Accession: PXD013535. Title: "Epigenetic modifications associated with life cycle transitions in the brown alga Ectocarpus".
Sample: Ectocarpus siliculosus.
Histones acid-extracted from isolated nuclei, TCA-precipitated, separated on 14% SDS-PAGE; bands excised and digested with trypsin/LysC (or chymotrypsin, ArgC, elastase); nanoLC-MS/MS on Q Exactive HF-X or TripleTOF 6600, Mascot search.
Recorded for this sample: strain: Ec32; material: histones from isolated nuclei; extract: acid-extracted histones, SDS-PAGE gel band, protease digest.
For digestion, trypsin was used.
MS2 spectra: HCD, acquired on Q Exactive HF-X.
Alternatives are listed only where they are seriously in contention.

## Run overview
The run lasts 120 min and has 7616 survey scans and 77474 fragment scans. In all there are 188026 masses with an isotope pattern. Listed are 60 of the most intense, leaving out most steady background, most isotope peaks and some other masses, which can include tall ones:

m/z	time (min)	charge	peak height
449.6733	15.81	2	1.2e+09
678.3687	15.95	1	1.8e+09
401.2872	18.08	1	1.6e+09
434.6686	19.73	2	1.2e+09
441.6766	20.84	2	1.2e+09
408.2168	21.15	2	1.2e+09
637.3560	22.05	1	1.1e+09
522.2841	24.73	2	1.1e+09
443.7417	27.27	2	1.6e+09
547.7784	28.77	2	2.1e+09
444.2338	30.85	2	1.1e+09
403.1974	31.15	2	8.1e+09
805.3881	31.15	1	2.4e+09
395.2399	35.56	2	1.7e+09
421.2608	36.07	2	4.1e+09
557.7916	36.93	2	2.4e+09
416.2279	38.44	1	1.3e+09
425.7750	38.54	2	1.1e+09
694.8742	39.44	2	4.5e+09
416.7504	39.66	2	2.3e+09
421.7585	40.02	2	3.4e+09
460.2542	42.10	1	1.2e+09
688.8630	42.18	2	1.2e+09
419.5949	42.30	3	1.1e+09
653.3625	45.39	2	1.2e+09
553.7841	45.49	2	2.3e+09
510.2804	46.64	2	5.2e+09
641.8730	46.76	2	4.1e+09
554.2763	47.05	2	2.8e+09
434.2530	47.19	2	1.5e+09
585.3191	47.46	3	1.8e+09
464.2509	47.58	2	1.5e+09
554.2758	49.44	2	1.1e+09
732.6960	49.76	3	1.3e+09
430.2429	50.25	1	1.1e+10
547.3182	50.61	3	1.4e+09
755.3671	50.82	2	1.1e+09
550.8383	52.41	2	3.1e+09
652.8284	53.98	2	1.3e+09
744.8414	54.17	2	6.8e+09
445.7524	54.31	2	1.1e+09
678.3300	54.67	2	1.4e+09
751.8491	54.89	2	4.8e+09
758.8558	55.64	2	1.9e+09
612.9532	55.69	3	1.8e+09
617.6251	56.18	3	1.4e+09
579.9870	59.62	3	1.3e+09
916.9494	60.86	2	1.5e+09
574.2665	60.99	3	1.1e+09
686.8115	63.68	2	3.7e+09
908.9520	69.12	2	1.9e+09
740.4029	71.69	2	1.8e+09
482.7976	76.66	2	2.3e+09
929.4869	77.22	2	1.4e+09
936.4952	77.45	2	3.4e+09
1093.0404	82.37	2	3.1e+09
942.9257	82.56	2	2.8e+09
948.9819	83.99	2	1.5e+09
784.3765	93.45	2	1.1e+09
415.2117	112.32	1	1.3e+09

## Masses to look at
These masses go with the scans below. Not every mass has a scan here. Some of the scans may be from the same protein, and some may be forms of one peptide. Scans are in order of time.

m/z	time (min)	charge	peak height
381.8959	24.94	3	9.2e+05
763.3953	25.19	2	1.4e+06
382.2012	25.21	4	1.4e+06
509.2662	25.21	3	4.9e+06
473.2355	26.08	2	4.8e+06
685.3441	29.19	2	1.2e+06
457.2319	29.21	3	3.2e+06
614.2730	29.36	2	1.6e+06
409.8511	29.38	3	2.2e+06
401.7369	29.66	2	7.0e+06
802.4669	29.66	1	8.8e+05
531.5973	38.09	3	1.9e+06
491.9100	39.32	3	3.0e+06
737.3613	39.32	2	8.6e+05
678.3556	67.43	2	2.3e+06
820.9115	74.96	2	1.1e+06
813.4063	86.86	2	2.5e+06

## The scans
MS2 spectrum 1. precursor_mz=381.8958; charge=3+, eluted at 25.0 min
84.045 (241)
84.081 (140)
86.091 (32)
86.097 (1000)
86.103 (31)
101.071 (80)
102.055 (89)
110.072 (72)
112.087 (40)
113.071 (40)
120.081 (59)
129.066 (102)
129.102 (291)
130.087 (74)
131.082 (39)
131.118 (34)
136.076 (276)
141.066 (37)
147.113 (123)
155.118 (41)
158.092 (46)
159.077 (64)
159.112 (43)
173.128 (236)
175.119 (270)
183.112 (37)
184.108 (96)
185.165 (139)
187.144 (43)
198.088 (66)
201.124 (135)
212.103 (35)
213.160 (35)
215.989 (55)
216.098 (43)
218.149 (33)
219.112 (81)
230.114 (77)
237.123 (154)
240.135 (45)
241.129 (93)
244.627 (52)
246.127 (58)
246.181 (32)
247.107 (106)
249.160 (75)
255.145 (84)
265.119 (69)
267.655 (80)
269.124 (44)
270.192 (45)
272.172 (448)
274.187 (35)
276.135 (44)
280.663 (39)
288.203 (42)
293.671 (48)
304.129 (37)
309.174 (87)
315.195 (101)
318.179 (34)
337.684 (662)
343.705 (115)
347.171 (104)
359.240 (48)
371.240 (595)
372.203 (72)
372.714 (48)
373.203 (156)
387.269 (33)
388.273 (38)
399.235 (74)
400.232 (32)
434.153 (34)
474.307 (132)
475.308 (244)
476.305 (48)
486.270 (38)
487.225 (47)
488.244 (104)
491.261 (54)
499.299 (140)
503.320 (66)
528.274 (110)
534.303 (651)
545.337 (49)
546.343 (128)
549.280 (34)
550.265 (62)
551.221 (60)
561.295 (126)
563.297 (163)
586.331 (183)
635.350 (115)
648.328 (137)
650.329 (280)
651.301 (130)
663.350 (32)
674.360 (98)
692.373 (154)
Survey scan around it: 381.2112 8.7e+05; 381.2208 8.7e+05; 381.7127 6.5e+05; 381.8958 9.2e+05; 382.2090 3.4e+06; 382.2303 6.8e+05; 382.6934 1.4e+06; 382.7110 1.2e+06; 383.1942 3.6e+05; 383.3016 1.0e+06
Putative peptide: RIEELEKVK, probability 98%
Protein: NADP-dependent 3-hydroxy acid dehydrogenase YdfG (Esi_0000_0399, D8LBE2)
Interpreted peaks:
| m/z | ion |
|---|---|
| 147.113 | y1 |
| 246.181 | y2 |
| 503.320 | y4 |
| 270.192 | b2 |
| 399.235 | b3 |
| 528.274 | b4 |
| 129.102 | y1-H2O |
| 130.087 | y1-NH3 |
| 371.240 | a3 |
| 84.045 | imm. E-H2O |
| 84.081 | imm. K-NH3 |
| 86.097 | imm. L/I |
| 102.055 | imm. E |
| 112.087 | imm. R-NH3 |

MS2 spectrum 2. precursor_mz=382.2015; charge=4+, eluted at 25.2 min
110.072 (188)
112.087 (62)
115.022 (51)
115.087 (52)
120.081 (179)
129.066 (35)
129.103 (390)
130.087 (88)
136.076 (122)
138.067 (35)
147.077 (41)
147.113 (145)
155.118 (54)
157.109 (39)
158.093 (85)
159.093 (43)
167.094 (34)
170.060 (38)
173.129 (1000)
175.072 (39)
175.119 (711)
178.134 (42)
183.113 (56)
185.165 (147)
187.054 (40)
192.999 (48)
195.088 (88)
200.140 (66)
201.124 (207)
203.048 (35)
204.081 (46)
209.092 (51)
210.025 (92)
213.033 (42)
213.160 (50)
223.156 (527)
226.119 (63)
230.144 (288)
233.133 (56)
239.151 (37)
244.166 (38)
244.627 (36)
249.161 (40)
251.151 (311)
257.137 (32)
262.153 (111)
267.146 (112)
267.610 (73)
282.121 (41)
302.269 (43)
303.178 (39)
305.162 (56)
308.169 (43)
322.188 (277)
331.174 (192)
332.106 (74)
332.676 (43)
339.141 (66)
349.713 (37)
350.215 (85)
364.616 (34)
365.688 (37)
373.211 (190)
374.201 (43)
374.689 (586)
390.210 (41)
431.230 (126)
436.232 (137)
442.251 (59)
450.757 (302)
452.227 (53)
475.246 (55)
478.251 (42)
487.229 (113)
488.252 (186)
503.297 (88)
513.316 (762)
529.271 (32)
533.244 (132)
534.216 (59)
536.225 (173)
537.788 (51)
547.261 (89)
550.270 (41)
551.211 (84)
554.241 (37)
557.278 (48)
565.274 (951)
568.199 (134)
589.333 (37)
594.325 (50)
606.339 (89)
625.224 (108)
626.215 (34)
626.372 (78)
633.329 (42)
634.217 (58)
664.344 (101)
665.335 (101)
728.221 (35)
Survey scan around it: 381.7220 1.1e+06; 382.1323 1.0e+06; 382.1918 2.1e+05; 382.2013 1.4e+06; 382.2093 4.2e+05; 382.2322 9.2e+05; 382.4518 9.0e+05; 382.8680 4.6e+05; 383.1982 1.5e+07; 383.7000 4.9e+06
Putative peptide: GSGHIVNISSDAGRR, probability 99%
Protein: NADP-dependent 3-hydroxy acid dehydrogenase YdfG (Esi_0000_0399, D8LBE2)
Interpreted peaks:
| m/z | ion |
|---|---|
| 175.119 | y1 |
| 130.087 | y3+++ |
| 230.144 | y4++ |
| 331.174 | y6++ |
| 374.689 | y7++ |
| 431.230 | y8++ |
| 488.252 | y9++ |
| 537.788 | y10++ |
| 594.325 | y11++ |
| 339.141 | b4 |
| 452.227 | b5 |
| 665.335 | b7 |
| 157.109 | y1-H2O |
| 158.093 | y1-NH3 |
| 442.251 | y4-NH3 |
| 557.278 | y5-NH3 |
| 365.688 | y7-H2O++ |
| 529.271 | y10-NH3++ |
| 267.146 | b6-H2O++ |
| 282.121 | int SGH |
| 110.072 | imm. H |
| 112.087 | imm. R-NH3 |

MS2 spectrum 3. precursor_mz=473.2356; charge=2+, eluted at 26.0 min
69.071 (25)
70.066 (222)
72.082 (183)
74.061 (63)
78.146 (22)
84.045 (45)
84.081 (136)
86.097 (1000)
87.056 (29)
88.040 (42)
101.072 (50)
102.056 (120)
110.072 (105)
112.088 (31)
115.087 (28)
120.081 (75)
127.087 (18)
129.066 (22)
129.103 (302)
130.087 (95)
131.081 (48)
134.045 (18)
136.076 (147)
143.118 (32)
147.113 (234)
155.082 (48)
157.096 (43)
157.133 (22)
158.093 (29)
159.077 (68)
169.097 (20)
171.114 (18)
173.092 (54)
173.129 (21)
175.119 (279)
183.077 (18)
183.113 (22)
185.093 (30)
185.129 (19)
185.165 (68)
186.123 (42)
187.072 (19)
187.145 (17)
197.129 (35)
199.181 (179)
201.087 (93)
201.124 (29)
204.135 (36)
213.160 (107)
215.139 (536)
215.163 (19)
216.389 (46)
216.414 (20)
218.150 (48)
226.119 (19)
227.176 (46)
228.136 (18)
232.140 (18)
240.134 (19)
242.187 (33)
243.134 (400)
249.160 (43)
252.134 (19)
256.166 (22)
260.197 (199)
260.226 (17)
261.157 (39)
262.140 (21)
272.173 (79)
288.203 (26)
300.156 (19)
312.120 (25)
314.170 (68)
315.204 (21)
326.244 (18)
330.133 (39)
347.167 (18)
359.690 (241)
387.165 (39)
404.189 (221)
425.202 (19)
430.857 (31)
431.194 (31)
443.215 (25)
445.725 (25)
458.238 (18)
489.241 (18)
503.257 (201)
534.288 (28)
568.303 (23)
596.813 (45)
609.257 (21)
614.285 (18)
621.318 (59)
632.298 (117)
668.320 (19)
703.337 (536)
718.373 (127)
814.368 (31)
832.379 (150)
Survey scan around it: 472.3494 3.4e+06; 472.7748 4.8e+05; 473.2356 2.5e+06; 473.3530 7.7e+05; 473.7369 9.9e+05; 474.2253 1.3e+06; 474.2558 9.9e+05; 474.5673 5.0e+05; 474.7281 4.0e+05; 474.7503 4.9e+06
Putative peptide: IEAEVGGDR, probability 99%
Protein: NADP-dependent 3-hydroxy acid dehydrogenase YdfG (Esi_0000_0399, D8LBE2)
Interpreted peaks:
| m/z | ion |
|---|---|
| 175.119 | y1 |
| 347.167 | y3 |
| 404.189 | y4 |
| 503.257 | y5 |
| 252.134 | y5++ |
| 632.298 | y6 |
| 703.337 | y7 |
| 832.379 | y8 |
| 243.134 | b2 |
| 314.170 | b3 |
| 443.215 | b4 |
| 158.093 | y1-NH3 |
| 387.165 | y4-NH3 |
| 614.285 | y6-H2O |
| 814.368 | y8-H2O |
| 425.202 | b4-H2O |
| 215.139 | a2 |
| 129.103 | int VG-CO |
| 157.096 | int VG |
| 173.092 | int EA-CO |
| 183.077 | int EA-H2O |
| 201.087 | int EA |
| 300.156 | int AEV |
| 72.082 | imm. V |
| 84.045 | imm. E-H2O |
| 86.097 | imm. L/I |
| 88.040 | imm. D |
| 102.056 | imm. E |
| 112.088 | imm. R-NH3 |

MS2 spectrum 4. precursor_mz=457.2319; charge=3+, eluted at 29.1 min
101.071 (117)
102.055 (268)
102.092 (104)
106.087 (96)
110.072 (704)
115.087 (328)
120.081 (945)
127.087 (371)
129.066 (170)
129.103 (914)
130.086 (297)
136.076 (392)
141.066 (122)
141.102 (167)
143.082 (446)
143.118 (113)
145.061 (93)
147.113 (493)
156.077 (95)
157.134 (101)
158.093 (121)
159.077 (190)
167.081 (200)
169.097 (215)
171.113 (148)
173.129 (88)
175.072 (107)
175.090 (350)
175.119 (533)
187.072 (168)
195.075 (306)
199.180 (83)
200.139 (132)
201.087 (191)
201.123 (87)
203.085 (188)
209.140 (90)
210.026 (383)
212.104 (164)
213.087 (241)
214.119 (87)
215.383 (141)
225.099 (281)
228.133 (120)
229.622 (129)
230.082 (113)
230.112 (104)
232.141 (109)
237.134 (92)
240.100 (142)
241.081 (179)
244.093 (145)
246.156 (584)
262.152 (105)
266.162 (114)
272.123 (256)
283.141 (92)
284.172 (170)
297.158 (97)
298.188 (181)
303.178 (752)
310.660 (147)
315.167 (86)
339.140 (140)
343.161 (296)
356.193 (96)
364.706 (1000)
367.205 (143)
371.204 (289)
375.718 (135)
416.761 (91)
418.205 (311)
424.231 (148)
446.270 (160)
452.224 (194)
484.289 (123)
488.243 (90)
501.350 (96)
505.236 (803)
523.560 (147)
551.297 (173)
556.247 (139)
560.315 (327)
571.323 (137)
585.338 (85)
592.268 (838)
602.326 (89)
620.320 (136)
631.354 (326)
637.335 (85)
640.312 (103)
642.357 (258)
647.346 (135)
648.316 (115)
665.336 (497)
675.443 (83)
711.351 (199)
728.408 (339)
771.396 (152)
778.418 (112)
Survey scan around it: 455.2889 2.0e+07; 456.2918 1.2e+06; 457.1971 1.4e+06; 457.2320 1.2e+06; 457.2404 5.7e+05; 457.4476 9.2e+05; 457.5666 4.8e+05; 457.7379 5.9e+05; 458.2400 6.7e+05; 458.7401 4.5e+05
Compared with scan 2, the neutral mass is about 156.10 Da lighter. Shared peaks include that scan's b4, b5, b7 and y1.
Putative peptide: GSGHIVNISSDAGR, probability 99%
Protein: NADP-dependent 3-hydroxy acid dehydrogenase YdfG (Esi_0000_0399, D8LBE2)
Interpreted peaks:
| m/z | ion |
|---|---|
| 175.119 | y1 |
| 232.141 | y2 |
| 303.178 | y3 |
| 418.205 | y4 |
| 505.236 | y5 |
| 592.268 | y6 |
| 145.061 | b2 |
| 339.140 | b4 |
| 452.224 | b5 |
| 551.297 | b6 |
| 665.336 | b7 |
| 778.418 | b8 |
| 158.093 | y1-NH3 |
| 648.316 | b7-NH3 |
| 424.231 | a5 |
| 244.093 | int DAG |
| 297.158 | int NIS-H2O |
| 315.167 | int NIS |
| 110.072 | imm. H |

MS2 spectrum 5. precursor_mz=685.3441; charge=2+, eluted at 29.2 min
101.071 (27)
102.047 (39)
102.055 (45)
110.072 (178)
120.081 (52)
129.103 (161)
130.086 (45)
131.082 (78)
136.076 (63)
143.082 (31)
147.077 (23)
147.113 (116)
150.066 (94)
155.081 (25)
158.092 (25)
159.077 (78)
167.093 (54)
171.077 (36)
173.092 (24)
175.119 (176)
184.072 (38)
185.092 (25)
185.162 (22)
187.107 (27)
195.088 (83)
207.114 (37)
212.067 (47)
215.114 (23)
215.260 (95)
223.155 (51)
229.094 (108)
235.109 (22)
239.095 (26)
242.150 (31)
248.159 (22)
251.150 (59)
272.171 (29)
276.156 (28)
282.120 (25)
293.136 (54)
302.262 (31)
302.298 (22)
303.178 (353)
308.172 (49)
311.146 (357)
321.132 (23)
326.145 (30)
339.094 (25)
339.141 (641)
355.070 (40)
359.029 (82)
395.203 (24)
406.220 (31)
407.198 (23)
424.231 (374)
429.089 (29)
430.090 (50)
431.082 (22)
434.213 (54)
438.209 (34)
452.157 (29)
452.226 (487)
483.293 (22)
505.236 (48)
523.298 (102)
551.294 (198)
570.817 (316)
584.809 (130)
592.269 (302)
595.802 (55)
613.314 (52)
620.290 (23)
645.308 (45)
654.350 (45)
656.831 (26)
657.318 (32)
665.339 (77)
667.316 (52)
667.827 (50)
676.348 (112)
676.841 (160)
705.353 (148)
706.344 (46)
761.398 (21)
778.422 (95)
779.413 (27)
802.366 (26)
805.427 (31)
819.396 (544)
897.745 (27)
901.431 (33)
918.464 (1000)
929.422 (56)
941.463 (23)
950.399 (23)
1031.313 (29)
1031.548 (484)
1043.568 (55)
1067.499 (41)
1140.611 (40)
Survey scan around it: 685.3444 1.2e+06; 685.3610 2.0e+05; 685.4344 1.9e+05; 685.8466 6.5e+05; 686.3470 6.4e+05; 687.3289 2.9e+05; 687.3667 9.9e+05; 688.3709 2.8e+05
The same neutral mass as scan 4, at another charge and at about the same time. Shared peaks include that scan's b5, b6, b7, b8, y1, y3, y5 and y6.
Putative peptide: GSGHIVNISSDAGR, probability 99%
Protein: NADP-dependent 3-hydroxy acid dehydrogenase YdfG (Esi_0000_0399, D8LBE2)
Interpreted peaks:
| m/z | ion |
|---|---|
| 175.119 | y1 |
| 303.178 | y3 |
| 505.236 | y5 |
| 592.269 | y6 |
| 705.353 | y7 |
| 819.396 | y8 |
| 918.464 | y9 |
| 1031.548 | y10 |
| 584.809 | y11++ |
| 613.314 | y12++ |
| 656.831 | y13++ |
| 339.141 | b4 |
| 452.226 | b5 |
| 551.294 | b6 |
| 665.339 | b7 |
| 778.422 | b8 |
| 158.092 | y1-NH3 |
| 215.114 | y2-NH3 |
| 802.366 | y8-NH3 |
| 901.431 | y9-NH3 |
| 184.072 | b3-H2O |
| 321.132 | b4-H2O |
| 434.213 | b5-H2O |
| 761.398 | b8-NH3 |
| 311.146 | a4 |
| 424.231 | a5 |
| 523.298 | a6 |
| 167.093 | int GH-CO |
| 195.088 | int GH |
| 223.155 | int HI-CO |
| 251.150 | int HI |
| 282.120 | int SGH |
| 308.172 | int GHI |
| 395.203 | int SGHI |
| 110.072 | imm. H |

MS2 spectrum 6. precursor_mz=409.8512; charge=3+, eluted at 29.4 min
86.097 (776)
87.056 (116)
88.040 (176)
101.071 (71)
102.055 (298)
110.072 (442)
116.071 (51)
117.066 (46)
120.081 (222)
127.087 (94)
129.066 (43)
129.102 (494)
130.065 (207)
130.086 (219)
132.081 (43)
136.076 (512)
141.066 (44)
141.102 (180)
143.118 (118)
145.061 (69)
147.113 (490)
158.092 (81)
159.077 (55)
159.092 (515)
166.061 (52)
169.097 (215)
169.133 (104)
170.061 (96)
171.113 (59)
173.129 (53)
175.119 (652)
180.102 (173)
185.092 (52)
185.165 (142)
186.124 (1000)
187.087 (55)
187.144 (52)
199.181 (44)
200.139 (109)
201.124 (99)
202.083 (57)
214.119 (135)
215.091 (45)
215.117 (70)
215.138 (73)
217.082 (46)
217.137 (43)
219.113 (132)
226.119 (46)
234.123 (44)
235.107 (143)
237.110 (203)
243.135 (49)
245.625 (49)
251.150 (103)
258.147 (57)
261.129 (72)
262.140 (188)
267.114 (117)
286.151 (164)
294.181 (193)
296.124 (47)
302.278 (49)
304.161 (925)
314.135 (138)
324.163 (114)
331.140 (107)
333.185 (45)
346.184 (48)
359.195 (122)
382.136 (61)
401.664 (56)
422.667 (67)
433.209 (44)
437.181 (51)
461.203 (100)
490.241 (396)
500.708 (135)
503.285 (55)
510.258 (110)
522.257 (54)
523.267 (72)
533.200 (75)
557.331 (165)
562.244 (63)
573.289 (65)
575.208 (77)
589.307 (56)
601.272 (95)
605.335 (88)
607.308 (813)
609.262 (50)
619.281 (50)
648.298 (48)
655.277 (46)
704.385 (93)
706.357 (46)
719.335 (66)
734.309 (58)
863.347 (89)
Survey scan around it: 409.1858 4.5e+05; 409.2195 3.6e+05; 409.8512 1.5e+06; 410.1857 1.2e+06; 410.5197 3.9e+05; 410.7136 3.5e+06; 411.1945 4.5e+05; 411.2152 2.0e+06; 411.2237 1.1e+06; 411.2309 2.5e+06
Putative peptide: NLHEDEWER, probability 99%
Protein: NADP-dependent 3-hydroxy acid dehydrogenase YdfG (Esi_0000_0399, D8LBE2)
Interpreted peaks:
| m/z | ion |
|---|---|
| 175.119 | y1 |
| 304.161 | y2 |
| 490.241 | y3 |
| 245.625 | y3++ |
| 619.281 | y4 |
| 734.309 | y5 |
| 863.347 | y6 |
| 500.708 | y7++ |
| 609.262 | b5 |
| 158.092 | y1-NH3 |
| 286.151 | y2-H2O |
| 237.110 | y3-NH3++ |
| 601.272 | y4-H2O |
| 87.056 | a1 |
| 200.139 | a2 |
| 382.136 | int HED |
| 86.097 | imm. L/I |
| 88.040 | imm. D |
| 102.055 | imm. E |
| 110.072 | imm. H |
| 159.092 | imm. W |

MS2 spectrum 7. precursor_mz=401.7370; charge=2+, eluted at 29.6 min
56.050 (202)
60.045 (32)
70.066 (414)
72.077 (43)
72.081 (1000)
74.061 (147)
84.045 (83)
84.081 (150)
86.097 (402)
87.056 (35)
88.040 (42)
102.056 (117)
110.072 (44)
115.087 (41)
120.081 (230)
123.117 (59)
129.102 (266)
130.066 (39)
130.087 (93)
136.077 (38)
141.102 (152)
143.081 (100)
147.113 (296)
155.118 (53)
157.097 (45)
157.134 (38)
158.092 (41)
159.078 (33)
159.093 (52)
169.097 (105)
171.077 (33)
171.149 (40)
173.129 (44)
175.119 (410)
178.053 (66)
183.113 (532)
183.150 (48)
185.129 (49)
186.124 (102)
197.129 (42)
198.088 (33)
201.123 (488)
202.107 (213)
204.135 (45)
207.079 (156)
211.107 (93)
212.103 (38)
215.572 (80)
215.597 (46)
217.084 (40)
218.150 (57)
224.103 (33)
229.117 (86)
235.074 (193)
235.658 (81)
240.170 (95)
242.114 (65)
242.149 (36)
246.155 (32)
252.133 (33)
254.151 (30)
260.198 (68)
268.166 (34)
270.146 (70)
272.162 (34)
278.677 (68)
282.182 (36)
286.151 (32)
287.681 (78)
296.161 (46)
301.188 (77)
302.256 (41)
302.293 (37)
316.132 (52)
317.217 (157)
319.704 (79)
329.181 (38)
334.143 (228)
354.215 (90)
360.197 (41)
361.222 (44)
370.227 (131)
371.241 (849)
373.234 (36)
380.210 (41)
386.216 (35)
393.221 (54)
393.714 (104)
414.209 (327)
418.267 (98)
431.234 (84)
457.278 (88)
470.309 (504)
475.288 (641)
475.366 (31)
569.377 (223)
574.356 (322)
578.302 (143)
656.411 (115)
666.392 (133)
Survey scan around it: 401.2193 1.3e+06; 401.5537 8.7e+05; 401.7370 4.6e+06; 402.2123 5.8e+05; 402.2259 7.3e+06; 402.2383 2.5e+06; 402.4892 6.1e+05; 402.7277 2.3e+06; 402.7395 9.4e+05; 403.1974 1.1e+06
Putative peptide: EVVGTGLK, probability 95%
Protein: NADP-dependent 3-hydroxy acid dehydrogenase YdfG (Esi_0000_0399, D8LBE2)
Interpreted peaks:
| m/z | ion |
|---|---|
| 147.113 | y1 |
| 260.198 | y2 |
| 317.217 | y3 |
| 418.267 | y4 |
| 475.288 | y5 |
| 574.356 | y6 |
| 287.681 | y6++ |
| 229.117 | b2 |
| 129.102 | y1-H2O |
| 130.087 | y1-NH3 |
| 457.278 | y5-H2O |
| 278.677 | y6-H2O++ |
| 211.107 | b2-H2O |
| 102.056 | a1 |
| 201.123 | a2 |
| 393.221 | parent-NH3++ |
| 254.151 | int TGL-H2O |
| 272.162 | int TGL |
| 329.181 | int GTGL |
| 72.081 | imm. V |
| 74.061 | imm. T |
| 84.045 | imm. E-H2O |
| 84.081 | imm. K-NH3 |
| 86.097 | imm. L/I |
Looks chimeric with: REQPLFANAR, 3+, precursor 401.22. Ions: y1 175.119, y2 246.155, b2 286.151, y3 360.197, b3 414.209, y4 431.234, y5 578.302

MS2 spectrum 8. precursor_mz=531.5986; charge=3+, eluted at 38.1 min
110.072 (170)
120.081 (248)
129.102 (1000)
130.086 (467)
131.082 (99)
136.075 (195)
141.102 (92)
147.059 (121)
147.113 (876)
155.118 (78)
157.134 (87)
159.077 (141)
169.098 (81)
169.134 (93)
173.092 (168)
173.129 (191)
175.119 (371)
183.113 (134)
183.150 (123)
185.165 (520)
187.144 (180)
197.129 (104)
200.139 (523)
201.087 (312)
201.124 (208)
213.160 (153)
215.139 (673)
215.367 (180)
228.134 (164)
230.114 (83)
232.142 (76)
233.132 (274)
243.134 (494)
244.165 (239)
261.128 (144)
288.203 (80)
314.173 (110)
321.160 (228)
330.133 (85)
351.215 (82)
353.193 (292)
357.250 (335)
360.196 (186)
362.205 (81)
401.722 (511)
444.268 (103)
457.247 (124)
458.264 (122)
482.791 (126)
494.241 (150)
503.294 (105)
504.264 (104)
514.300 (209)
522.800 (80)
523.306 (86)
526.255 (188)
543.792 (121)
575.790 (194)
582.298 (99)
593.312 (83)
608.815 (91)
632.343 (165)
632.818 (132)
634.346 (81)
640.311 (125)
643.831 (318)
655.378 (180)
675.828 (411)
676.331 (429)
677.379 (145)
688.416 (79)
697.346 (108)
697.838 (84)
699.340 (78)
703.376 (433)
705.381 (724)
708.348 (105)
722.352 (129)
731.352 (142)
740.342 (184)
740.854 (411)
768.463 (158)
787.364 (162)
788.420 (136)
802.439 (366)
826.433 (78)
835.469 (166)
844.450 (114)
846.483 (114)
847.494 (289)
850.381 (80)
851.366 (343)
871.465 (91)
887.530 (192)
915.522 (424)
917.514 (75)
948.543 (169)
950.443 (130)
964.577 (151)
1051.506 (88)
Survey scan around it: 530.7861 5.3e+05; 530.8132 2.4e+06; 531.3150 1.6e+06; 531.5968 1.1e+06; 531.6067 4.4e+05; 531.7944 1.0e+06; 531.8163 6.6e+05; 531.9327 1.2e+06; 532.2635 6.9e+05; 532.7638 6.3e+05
Compared with scan 3, this peptide measures about 647.32 Da heavier. The peaks in common include scan 3's b2 and b3. Shifted by that mass, divided by the ion's charge: that scan's y4 to 1051.506 (y9 here), y5++ to 575.790 (y10++ here).
Putative peptide: IEAEVGGDRVM[Oxidation]VC[Propionamide]K, probability 90%
Protein: NADP-dependent 3-hydroxy acid dehydrogenase YdfG (Esi_0000_0399, D8LBE2)
Interpreted peaks:
| m/z | ion |
|---|---|
| 147.113 | y1 |
| 321.160 | y2 |
| 1051.506 | y9 |
| 526.255 | y9++ |
| 575.790 | y10++ |
| 640.311 | y11++ |
| 675.828 | y12++ |
| 740.342 | y13++ |
| 243.134 | b2 |
| 314.173 | b3 |
| 129.102 | y1-H2O |
| 130.086 | y1-NH3 |
| 543.792 | y10-CH4SO++ |
| 643.831 | y12-CH4SO++ |
| 708.348 | y13-CH4SO++ |
| 731.352 | y13-H2O++ |
| 215.139 | a2 |
| 330.133 | int EAE |
| 676.331 | y12++ 13C |

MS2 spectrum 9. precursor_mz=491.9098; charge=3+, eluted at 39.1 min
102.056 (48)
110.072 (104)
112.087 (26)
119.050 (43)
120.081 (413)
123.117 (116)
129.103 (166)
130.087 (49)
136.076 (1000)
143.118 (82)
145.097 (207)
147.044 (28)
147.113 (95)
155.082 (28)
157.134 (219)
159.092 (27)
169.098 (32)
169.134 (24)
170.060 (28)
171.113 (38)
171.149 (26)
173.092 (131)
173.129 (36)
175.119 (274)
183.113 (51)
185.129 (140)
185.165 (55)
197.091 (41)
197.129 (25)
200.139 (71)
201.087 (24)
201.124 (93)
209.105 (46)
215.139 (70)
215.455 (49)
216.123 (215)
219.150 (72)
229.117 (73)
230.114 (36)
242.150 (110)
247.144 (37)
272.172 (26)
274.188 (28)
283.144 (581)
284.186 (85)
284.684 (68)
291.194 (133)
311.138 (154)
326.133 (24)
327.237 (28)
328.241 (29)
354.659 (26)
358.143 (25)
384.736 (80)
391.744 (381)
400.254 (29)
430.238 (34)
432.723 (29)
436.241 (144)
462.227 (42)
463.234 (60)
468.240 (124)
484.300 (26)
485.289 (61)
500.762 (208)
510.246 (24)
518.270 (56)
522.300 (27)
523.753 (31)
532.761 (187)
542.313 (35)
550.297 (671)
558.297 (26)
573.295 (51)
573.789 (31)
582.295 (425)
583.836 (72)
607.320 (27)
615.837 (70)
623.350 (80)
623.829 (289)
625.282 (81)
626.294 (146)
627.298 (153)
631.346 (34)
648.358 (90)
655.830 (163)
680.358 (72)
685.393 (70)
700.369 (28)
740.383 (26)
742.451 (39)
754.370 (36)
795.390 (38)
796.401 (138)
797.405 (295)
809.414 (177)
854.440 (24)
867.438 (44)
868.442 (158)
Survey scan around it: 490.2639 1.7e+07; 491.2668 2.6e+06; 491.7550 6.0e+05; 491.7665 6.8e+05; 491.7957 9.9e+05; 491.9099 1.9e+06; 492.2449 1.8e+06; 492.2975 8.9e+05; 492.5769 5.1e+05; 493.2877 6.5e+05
Putative peptide: YFVEAM[Oxidation]SEGLRR, probability 95%
Protein: NADP-dependent 3-hydroxy acid dehydrogenase YdfG (Esi_0000_0399, D8LBE2)
Interpreted peaks:
| m/z | ion |
|---|---|
| 175.119 | y1 |
| 432.723 | y7++ |
| 468.240 | y8++ |
| 532.761 | y9++ |
| 582.295 | y10++ |
| 655.830 | y11++ |
| 311.138 | b2 |
| 484.300 | y4-NH3 |
| 700.369 | y6-NH3 |
| 436.241 | y8-CH4SO++ |
| 500.762 | y9-CH4SO++ |
| 523.753 | y9-H2O++ |
| 550.297 | y10-CH4SO++ |
| 573.295 | y10-H2O++ |
| 623.829 | y11-CH4SO++ |
| 283.144 | a2 |
| 102.056 | imm. E |
| 112.087 | imm. R-NH3 |
| 120.081 | imm. F |
| 136.076 | imm. Y |
Looks chimeric with: TAGETSFLR, 2+, precursor 491.25. Ions: b2 173.092, b3 230.114, y4 522.300, y5 623.350, y7 809.414

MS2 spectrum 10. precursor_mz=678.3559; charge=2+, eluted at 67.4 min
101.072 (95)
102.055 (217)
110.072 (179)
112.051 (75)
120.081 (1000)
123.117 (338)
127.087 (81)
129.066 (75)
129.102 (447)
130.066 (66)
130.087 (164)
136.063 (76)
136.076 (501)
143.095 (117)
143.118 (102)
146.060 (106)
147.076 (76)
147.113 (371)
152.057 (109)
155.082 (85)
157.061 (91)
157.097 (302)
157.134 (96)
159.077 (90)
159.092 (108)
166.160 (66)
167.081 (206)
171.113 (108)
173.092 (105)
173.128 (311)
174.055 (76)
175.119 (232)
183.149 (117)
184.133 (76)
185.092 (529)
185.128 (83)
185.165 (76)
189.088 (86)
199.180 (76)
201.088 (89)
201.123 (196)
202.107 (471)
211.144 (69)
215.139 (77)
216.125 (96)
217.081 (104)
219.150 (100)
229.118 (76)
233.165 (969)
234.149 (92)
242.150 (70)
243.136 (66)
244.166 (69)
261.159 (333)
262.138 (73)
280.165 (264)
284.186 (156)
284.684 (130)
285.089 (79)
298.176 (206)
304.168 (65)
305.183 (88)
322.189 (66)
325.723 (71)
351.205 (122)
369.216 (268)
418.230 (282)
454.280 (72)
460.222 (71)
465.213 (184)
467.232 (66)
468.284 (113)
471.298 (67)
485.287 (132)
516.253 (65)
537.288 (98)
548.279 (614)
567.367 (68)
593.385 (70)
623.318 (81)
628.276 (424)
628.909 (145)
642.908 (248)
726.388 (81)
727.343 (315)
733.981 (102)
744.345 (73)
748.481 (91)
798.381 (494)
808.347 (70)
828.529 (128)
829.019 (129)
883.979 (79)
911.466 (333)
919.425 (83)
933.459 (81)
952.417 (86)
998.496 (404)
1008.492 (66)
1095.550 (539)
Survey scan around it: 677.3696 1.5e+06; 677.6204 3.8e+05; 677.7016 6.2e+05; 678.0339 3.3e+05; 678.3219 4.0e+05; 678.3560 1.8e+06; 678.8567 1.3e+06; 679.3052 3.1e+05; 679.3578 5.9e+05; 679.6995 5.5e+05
Putative peptide: IFPSLAVYC[Carbamidomethyl]ASK, probability 99%
Protein: NADP-dependent 3-hydroxy acid dehydrogenase YdfG (Esi_0000_0399, D8LBE2)
Interpreted peaks:
| m/z | ion |
|---|---|
| 147.113 | y1 |
| 305.183 | y3 |
| 465.213 | y4 |
| 628.276 | y5 |
| 727.343 | y6 |
| 798.381 | y7 |
| 911.466 | y8 |
| 998.496 | y9 |
| 1095.550 | y10 |
| 548.279 | y10++ |
| 261.159 | b2 |
| 129.102 | y1-H2O |
| 130.087 | y1-NH3 |
| 233.165 | a2 |
| 280.165 | int PSL-H2O |
| 298.176 | int PSL |
| 369.216 | int PSLA |
| 468.284 | int PSLAV |
| 120.081 | imm. F |
| 136.076 | imm. Y |

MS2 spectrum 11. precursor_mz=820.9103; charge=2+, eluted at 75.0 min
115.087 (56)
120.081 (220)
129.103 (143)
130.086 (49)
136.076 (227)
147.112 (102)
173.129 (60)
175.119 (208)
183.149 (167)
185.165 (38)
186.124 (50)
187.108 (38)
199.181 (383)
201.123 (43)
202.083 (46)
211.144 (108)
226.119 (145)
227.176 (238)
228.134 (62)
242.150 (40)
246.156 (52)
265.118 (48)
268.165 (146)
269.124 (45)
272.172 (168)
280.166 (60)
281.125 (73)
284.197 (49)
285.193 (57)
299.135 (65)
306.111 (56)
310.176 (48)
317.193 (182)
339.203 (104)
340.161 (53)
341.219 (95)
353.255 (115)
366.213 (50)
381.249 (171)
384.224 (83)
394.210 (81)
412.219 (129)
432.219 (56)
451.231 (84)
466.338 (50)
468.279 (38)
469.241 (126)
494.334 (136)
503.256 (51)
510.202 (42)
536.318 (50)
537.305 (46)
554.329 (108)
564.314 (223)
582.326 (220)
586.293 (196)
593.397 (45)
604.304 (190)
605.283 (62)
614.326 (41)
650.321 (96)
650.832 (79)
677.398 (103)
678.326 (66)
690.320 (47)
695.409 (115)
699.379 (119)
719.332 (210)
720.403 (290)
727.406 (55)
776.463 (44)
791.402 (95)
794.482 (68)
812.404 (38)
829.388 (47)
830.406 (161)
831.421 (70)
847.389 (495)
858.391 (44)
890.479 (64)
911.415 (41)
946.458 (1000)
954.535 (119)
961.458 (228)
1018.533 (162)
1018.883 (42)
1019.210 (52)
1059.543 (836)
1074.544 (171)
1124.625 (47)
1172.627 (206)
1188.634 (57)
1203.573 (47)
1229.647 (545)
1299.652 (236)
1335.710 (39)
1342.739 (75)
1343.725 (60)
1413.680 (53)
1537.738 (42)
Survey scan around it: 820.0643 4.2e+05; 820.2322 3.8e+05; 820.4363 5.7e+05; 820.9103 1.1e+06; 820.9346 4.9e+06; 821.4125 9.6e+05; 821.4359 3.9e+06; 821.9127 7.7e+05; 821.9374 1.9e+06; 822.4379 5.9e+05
Putative peptide: GTM[Oxidation]FGIGAVLGGM[Oxidation]IER, probability 98%
Protein: NADP-dependent 3-hydroxy acid dehydrogenase YdfG (Esi_0000_0399, D8LBE2)
Interpreted peaks:
| m/z | ion |
|---|---|
| 175.119 | y1 |
| 678.326 | y6 |
| 791.402 | y7 |
| 890.479 | y8 |
| 1018.533 | y10 |
| 1188.634 | y12 |
| 1335.710 | y13 |
| 306.111 | b3 |
| 510.202 | b5 |
| 614.326 | y6-CH4SO |
| 727.406 | y7-CH4SO |
| 954.535 | y10-CH4SO |
| 605.283 | b6-H2O |
| 1059.543 | b12-H2O |
| 812.404 | parent-NH3++ |
| 120.081 | imm. F |
Looks chimeric with: LINPQLMMLGQEPR, 2+, precursor 820.44. Ions: b2 227.176, y2 272.172, b3 341.219, y5 586.293, y6 699.379, y8 961.458, y9 1074.544, y11 1299.652

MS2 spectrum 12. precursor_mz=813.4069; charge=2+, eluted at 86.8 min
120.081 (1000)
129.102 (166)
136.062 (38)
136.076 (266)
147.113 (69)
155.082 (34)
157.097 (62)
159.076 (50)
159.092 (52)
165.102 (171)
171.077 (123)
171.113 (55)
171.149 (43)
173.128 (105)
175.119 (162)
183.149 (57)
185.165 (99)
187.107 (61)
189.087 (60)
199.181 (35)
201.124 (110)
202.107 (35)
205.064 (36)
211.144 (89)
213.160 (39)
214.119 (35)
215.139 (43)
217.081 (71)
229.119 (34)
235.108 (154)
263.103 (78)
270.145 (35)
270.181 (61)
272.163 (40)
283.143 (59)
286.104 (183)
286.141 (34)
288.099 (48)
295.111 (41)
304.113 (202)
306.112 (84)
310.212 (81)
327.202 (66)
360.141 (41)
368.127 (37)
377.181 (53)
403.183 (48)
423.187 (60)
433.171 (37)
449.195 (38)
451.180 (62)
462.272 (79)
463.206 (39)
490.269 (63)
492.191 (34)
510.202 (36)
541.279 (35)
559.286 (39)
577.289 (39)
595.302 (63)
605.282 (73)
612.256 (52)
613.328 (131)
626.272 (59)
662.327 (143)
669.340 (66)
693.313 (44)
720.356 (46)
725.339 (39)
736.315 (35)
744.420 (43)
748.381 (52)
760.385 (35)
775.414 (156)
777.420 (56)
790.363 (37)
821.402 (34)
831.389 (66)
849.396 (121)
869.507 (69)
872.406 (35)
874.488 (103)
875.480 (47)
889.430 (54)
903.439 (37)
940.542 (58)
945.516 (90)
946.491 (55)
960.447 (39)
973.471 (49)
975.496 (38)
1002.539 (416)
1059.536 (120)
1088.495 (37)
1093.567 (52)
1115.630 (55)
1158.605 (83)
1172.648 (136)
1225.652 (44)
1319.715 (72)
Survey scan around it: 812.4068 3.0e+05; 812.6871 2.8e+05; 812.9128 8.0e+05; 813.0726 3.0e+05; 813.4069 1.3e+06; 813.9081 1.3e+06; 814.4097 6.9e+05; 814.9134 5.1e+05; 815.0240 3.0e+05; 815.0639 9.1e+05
Putative peptide: GTM[Oxidation]FGIGAVLGGMIER at M+1, probability 90%
Protein: NADP-dependent 3-hydroxy acid dehydrogenase YdfG (Esi_0000_0399, D8LBE2)
Interpreted peaks:
| m/z | ion |
|---|---|
| 175.119 | y1 |
| 662.327 | y6 |
| 775.414 | y7 |
| 874.488 | y8 |
| 945.516 | y9 |
| 1002.539 | y10 |
| 1115.630 | y11 |
| 1172.648 | y12 |
| 1319.715 | y13 |
| 159.076 | b2 |
| 306.112 | b3 |
| 510.202 | b5 |
| 288.099 | b3-H2O |
| 492.191 | b5-H2O |
| 559.286 | b6-CH4SO |
| 605.282 | b6-H2O |
| 1059.536 | b12-H2O |
| 270.181 | int VLG |
| 327.202 | int VLGG |
| 120.081 | imm. F |

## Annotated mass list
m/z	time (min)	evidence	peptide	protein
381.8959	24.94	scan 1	RIEELEKVK	NADP-dependent 3-hydroxy acid dehydrogenase YdfG (D8LBE2)
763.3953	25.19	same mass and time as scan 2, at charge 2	GSGHIVNISSDAGRR	NADP-dependent 3-hydroxy acid dehydrogenase YdfG (D8LBE2)
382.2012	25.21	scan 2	GSGHIVNISSDAGRR	NADP-dependent 3-hydroxy acid dehydrogenase YdfG (D8LBE2)
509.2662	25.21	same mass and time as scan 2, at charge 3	GSGHIVNISSDAGRR	NADP-dependent 3-hydroxy acid dehydrogenase YdfG (D8LBE2)
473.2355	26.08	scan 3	IEAEVGGDR	NADP-dependent 3-hydroxy acid dehydrogenase YdfG (D8LBE2)
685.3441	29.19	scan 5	GSGHIVNISSDAGR	NADP-dependent 3-hydroxy acid dehydrogenase YdfG (D8LBE2)
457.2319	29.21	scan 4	GSGHIVNISSDAGR	NADP-dependent 3-hydroxy acid dehydrogenase YdfG (D8LBE2)
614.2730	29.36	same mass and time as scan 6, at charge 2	NLHEDEWER	NADP-dependent 3-hydroxy acid dehydrogenase YdfG (D8LBE2)
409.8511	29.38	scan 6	NLHEDEWER	NADP-dependent 3-hydroxy acid dehydrogenase YdfG (D8LBE2)
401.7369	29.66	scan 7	EVVGTGLK	NADP-dependent 3-hydroxy acid dehydrogenase YdfG (D8LBE2)
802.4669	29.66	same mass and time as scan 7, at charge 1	EVVGTGLK	NADP-dependent 3-hydroxy acid dehydrogenase YdfG (D8LBE2)
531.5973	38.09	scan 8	IEAEVGGDRVM[Oxidation]VC[Propionamide]K	NADP-dependent 3-hydroxy acid dehydrogenase YdfG (D8LBE2)
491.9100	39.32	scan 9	YFVEAM[Oxidation]SEGLRR	NADP-dependent 3-hydroxy acid dehydrogenase YdfG (D8LBE2)
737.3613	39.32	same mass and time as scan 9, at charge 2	YFVEAM[Oxidation]SEGLRR	NADP-dependent 3-hydroxy acid dehydrogenase YdfG (D8LBE2)
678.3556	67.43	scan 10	IFPSLAVYC[Carbamidomethyl]ASK	NADP-dependent 3-hydroxy acid dehydrogenase YdfG (D8LBE2)
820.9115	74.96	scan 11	GTM[Oxidation]FGIGAVLGGM[Oxidation]IER	NADP-dependent 3-hydroxy acid dehydrogenase YdfG (D8LBE2)
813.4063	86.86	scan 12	GTM[Oxidation]FGIGAVLGGMIER at M+1	NADP-dependent 3-hydroxy acid dehydrogenase YdfG (D8LBE2)

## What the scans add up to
- Scans 1, 2, 3, 4, 5, 6, 7, 8, 9, 10, 11 and 12: 10 peptides of NADP-dependent 3-hydroxy acid dehydrogenase YdfG (Esi_0000_0399, D8LBE2). These scans cover residues 38-46, 49-62, 102-110 and 118-180 of its 256 residues.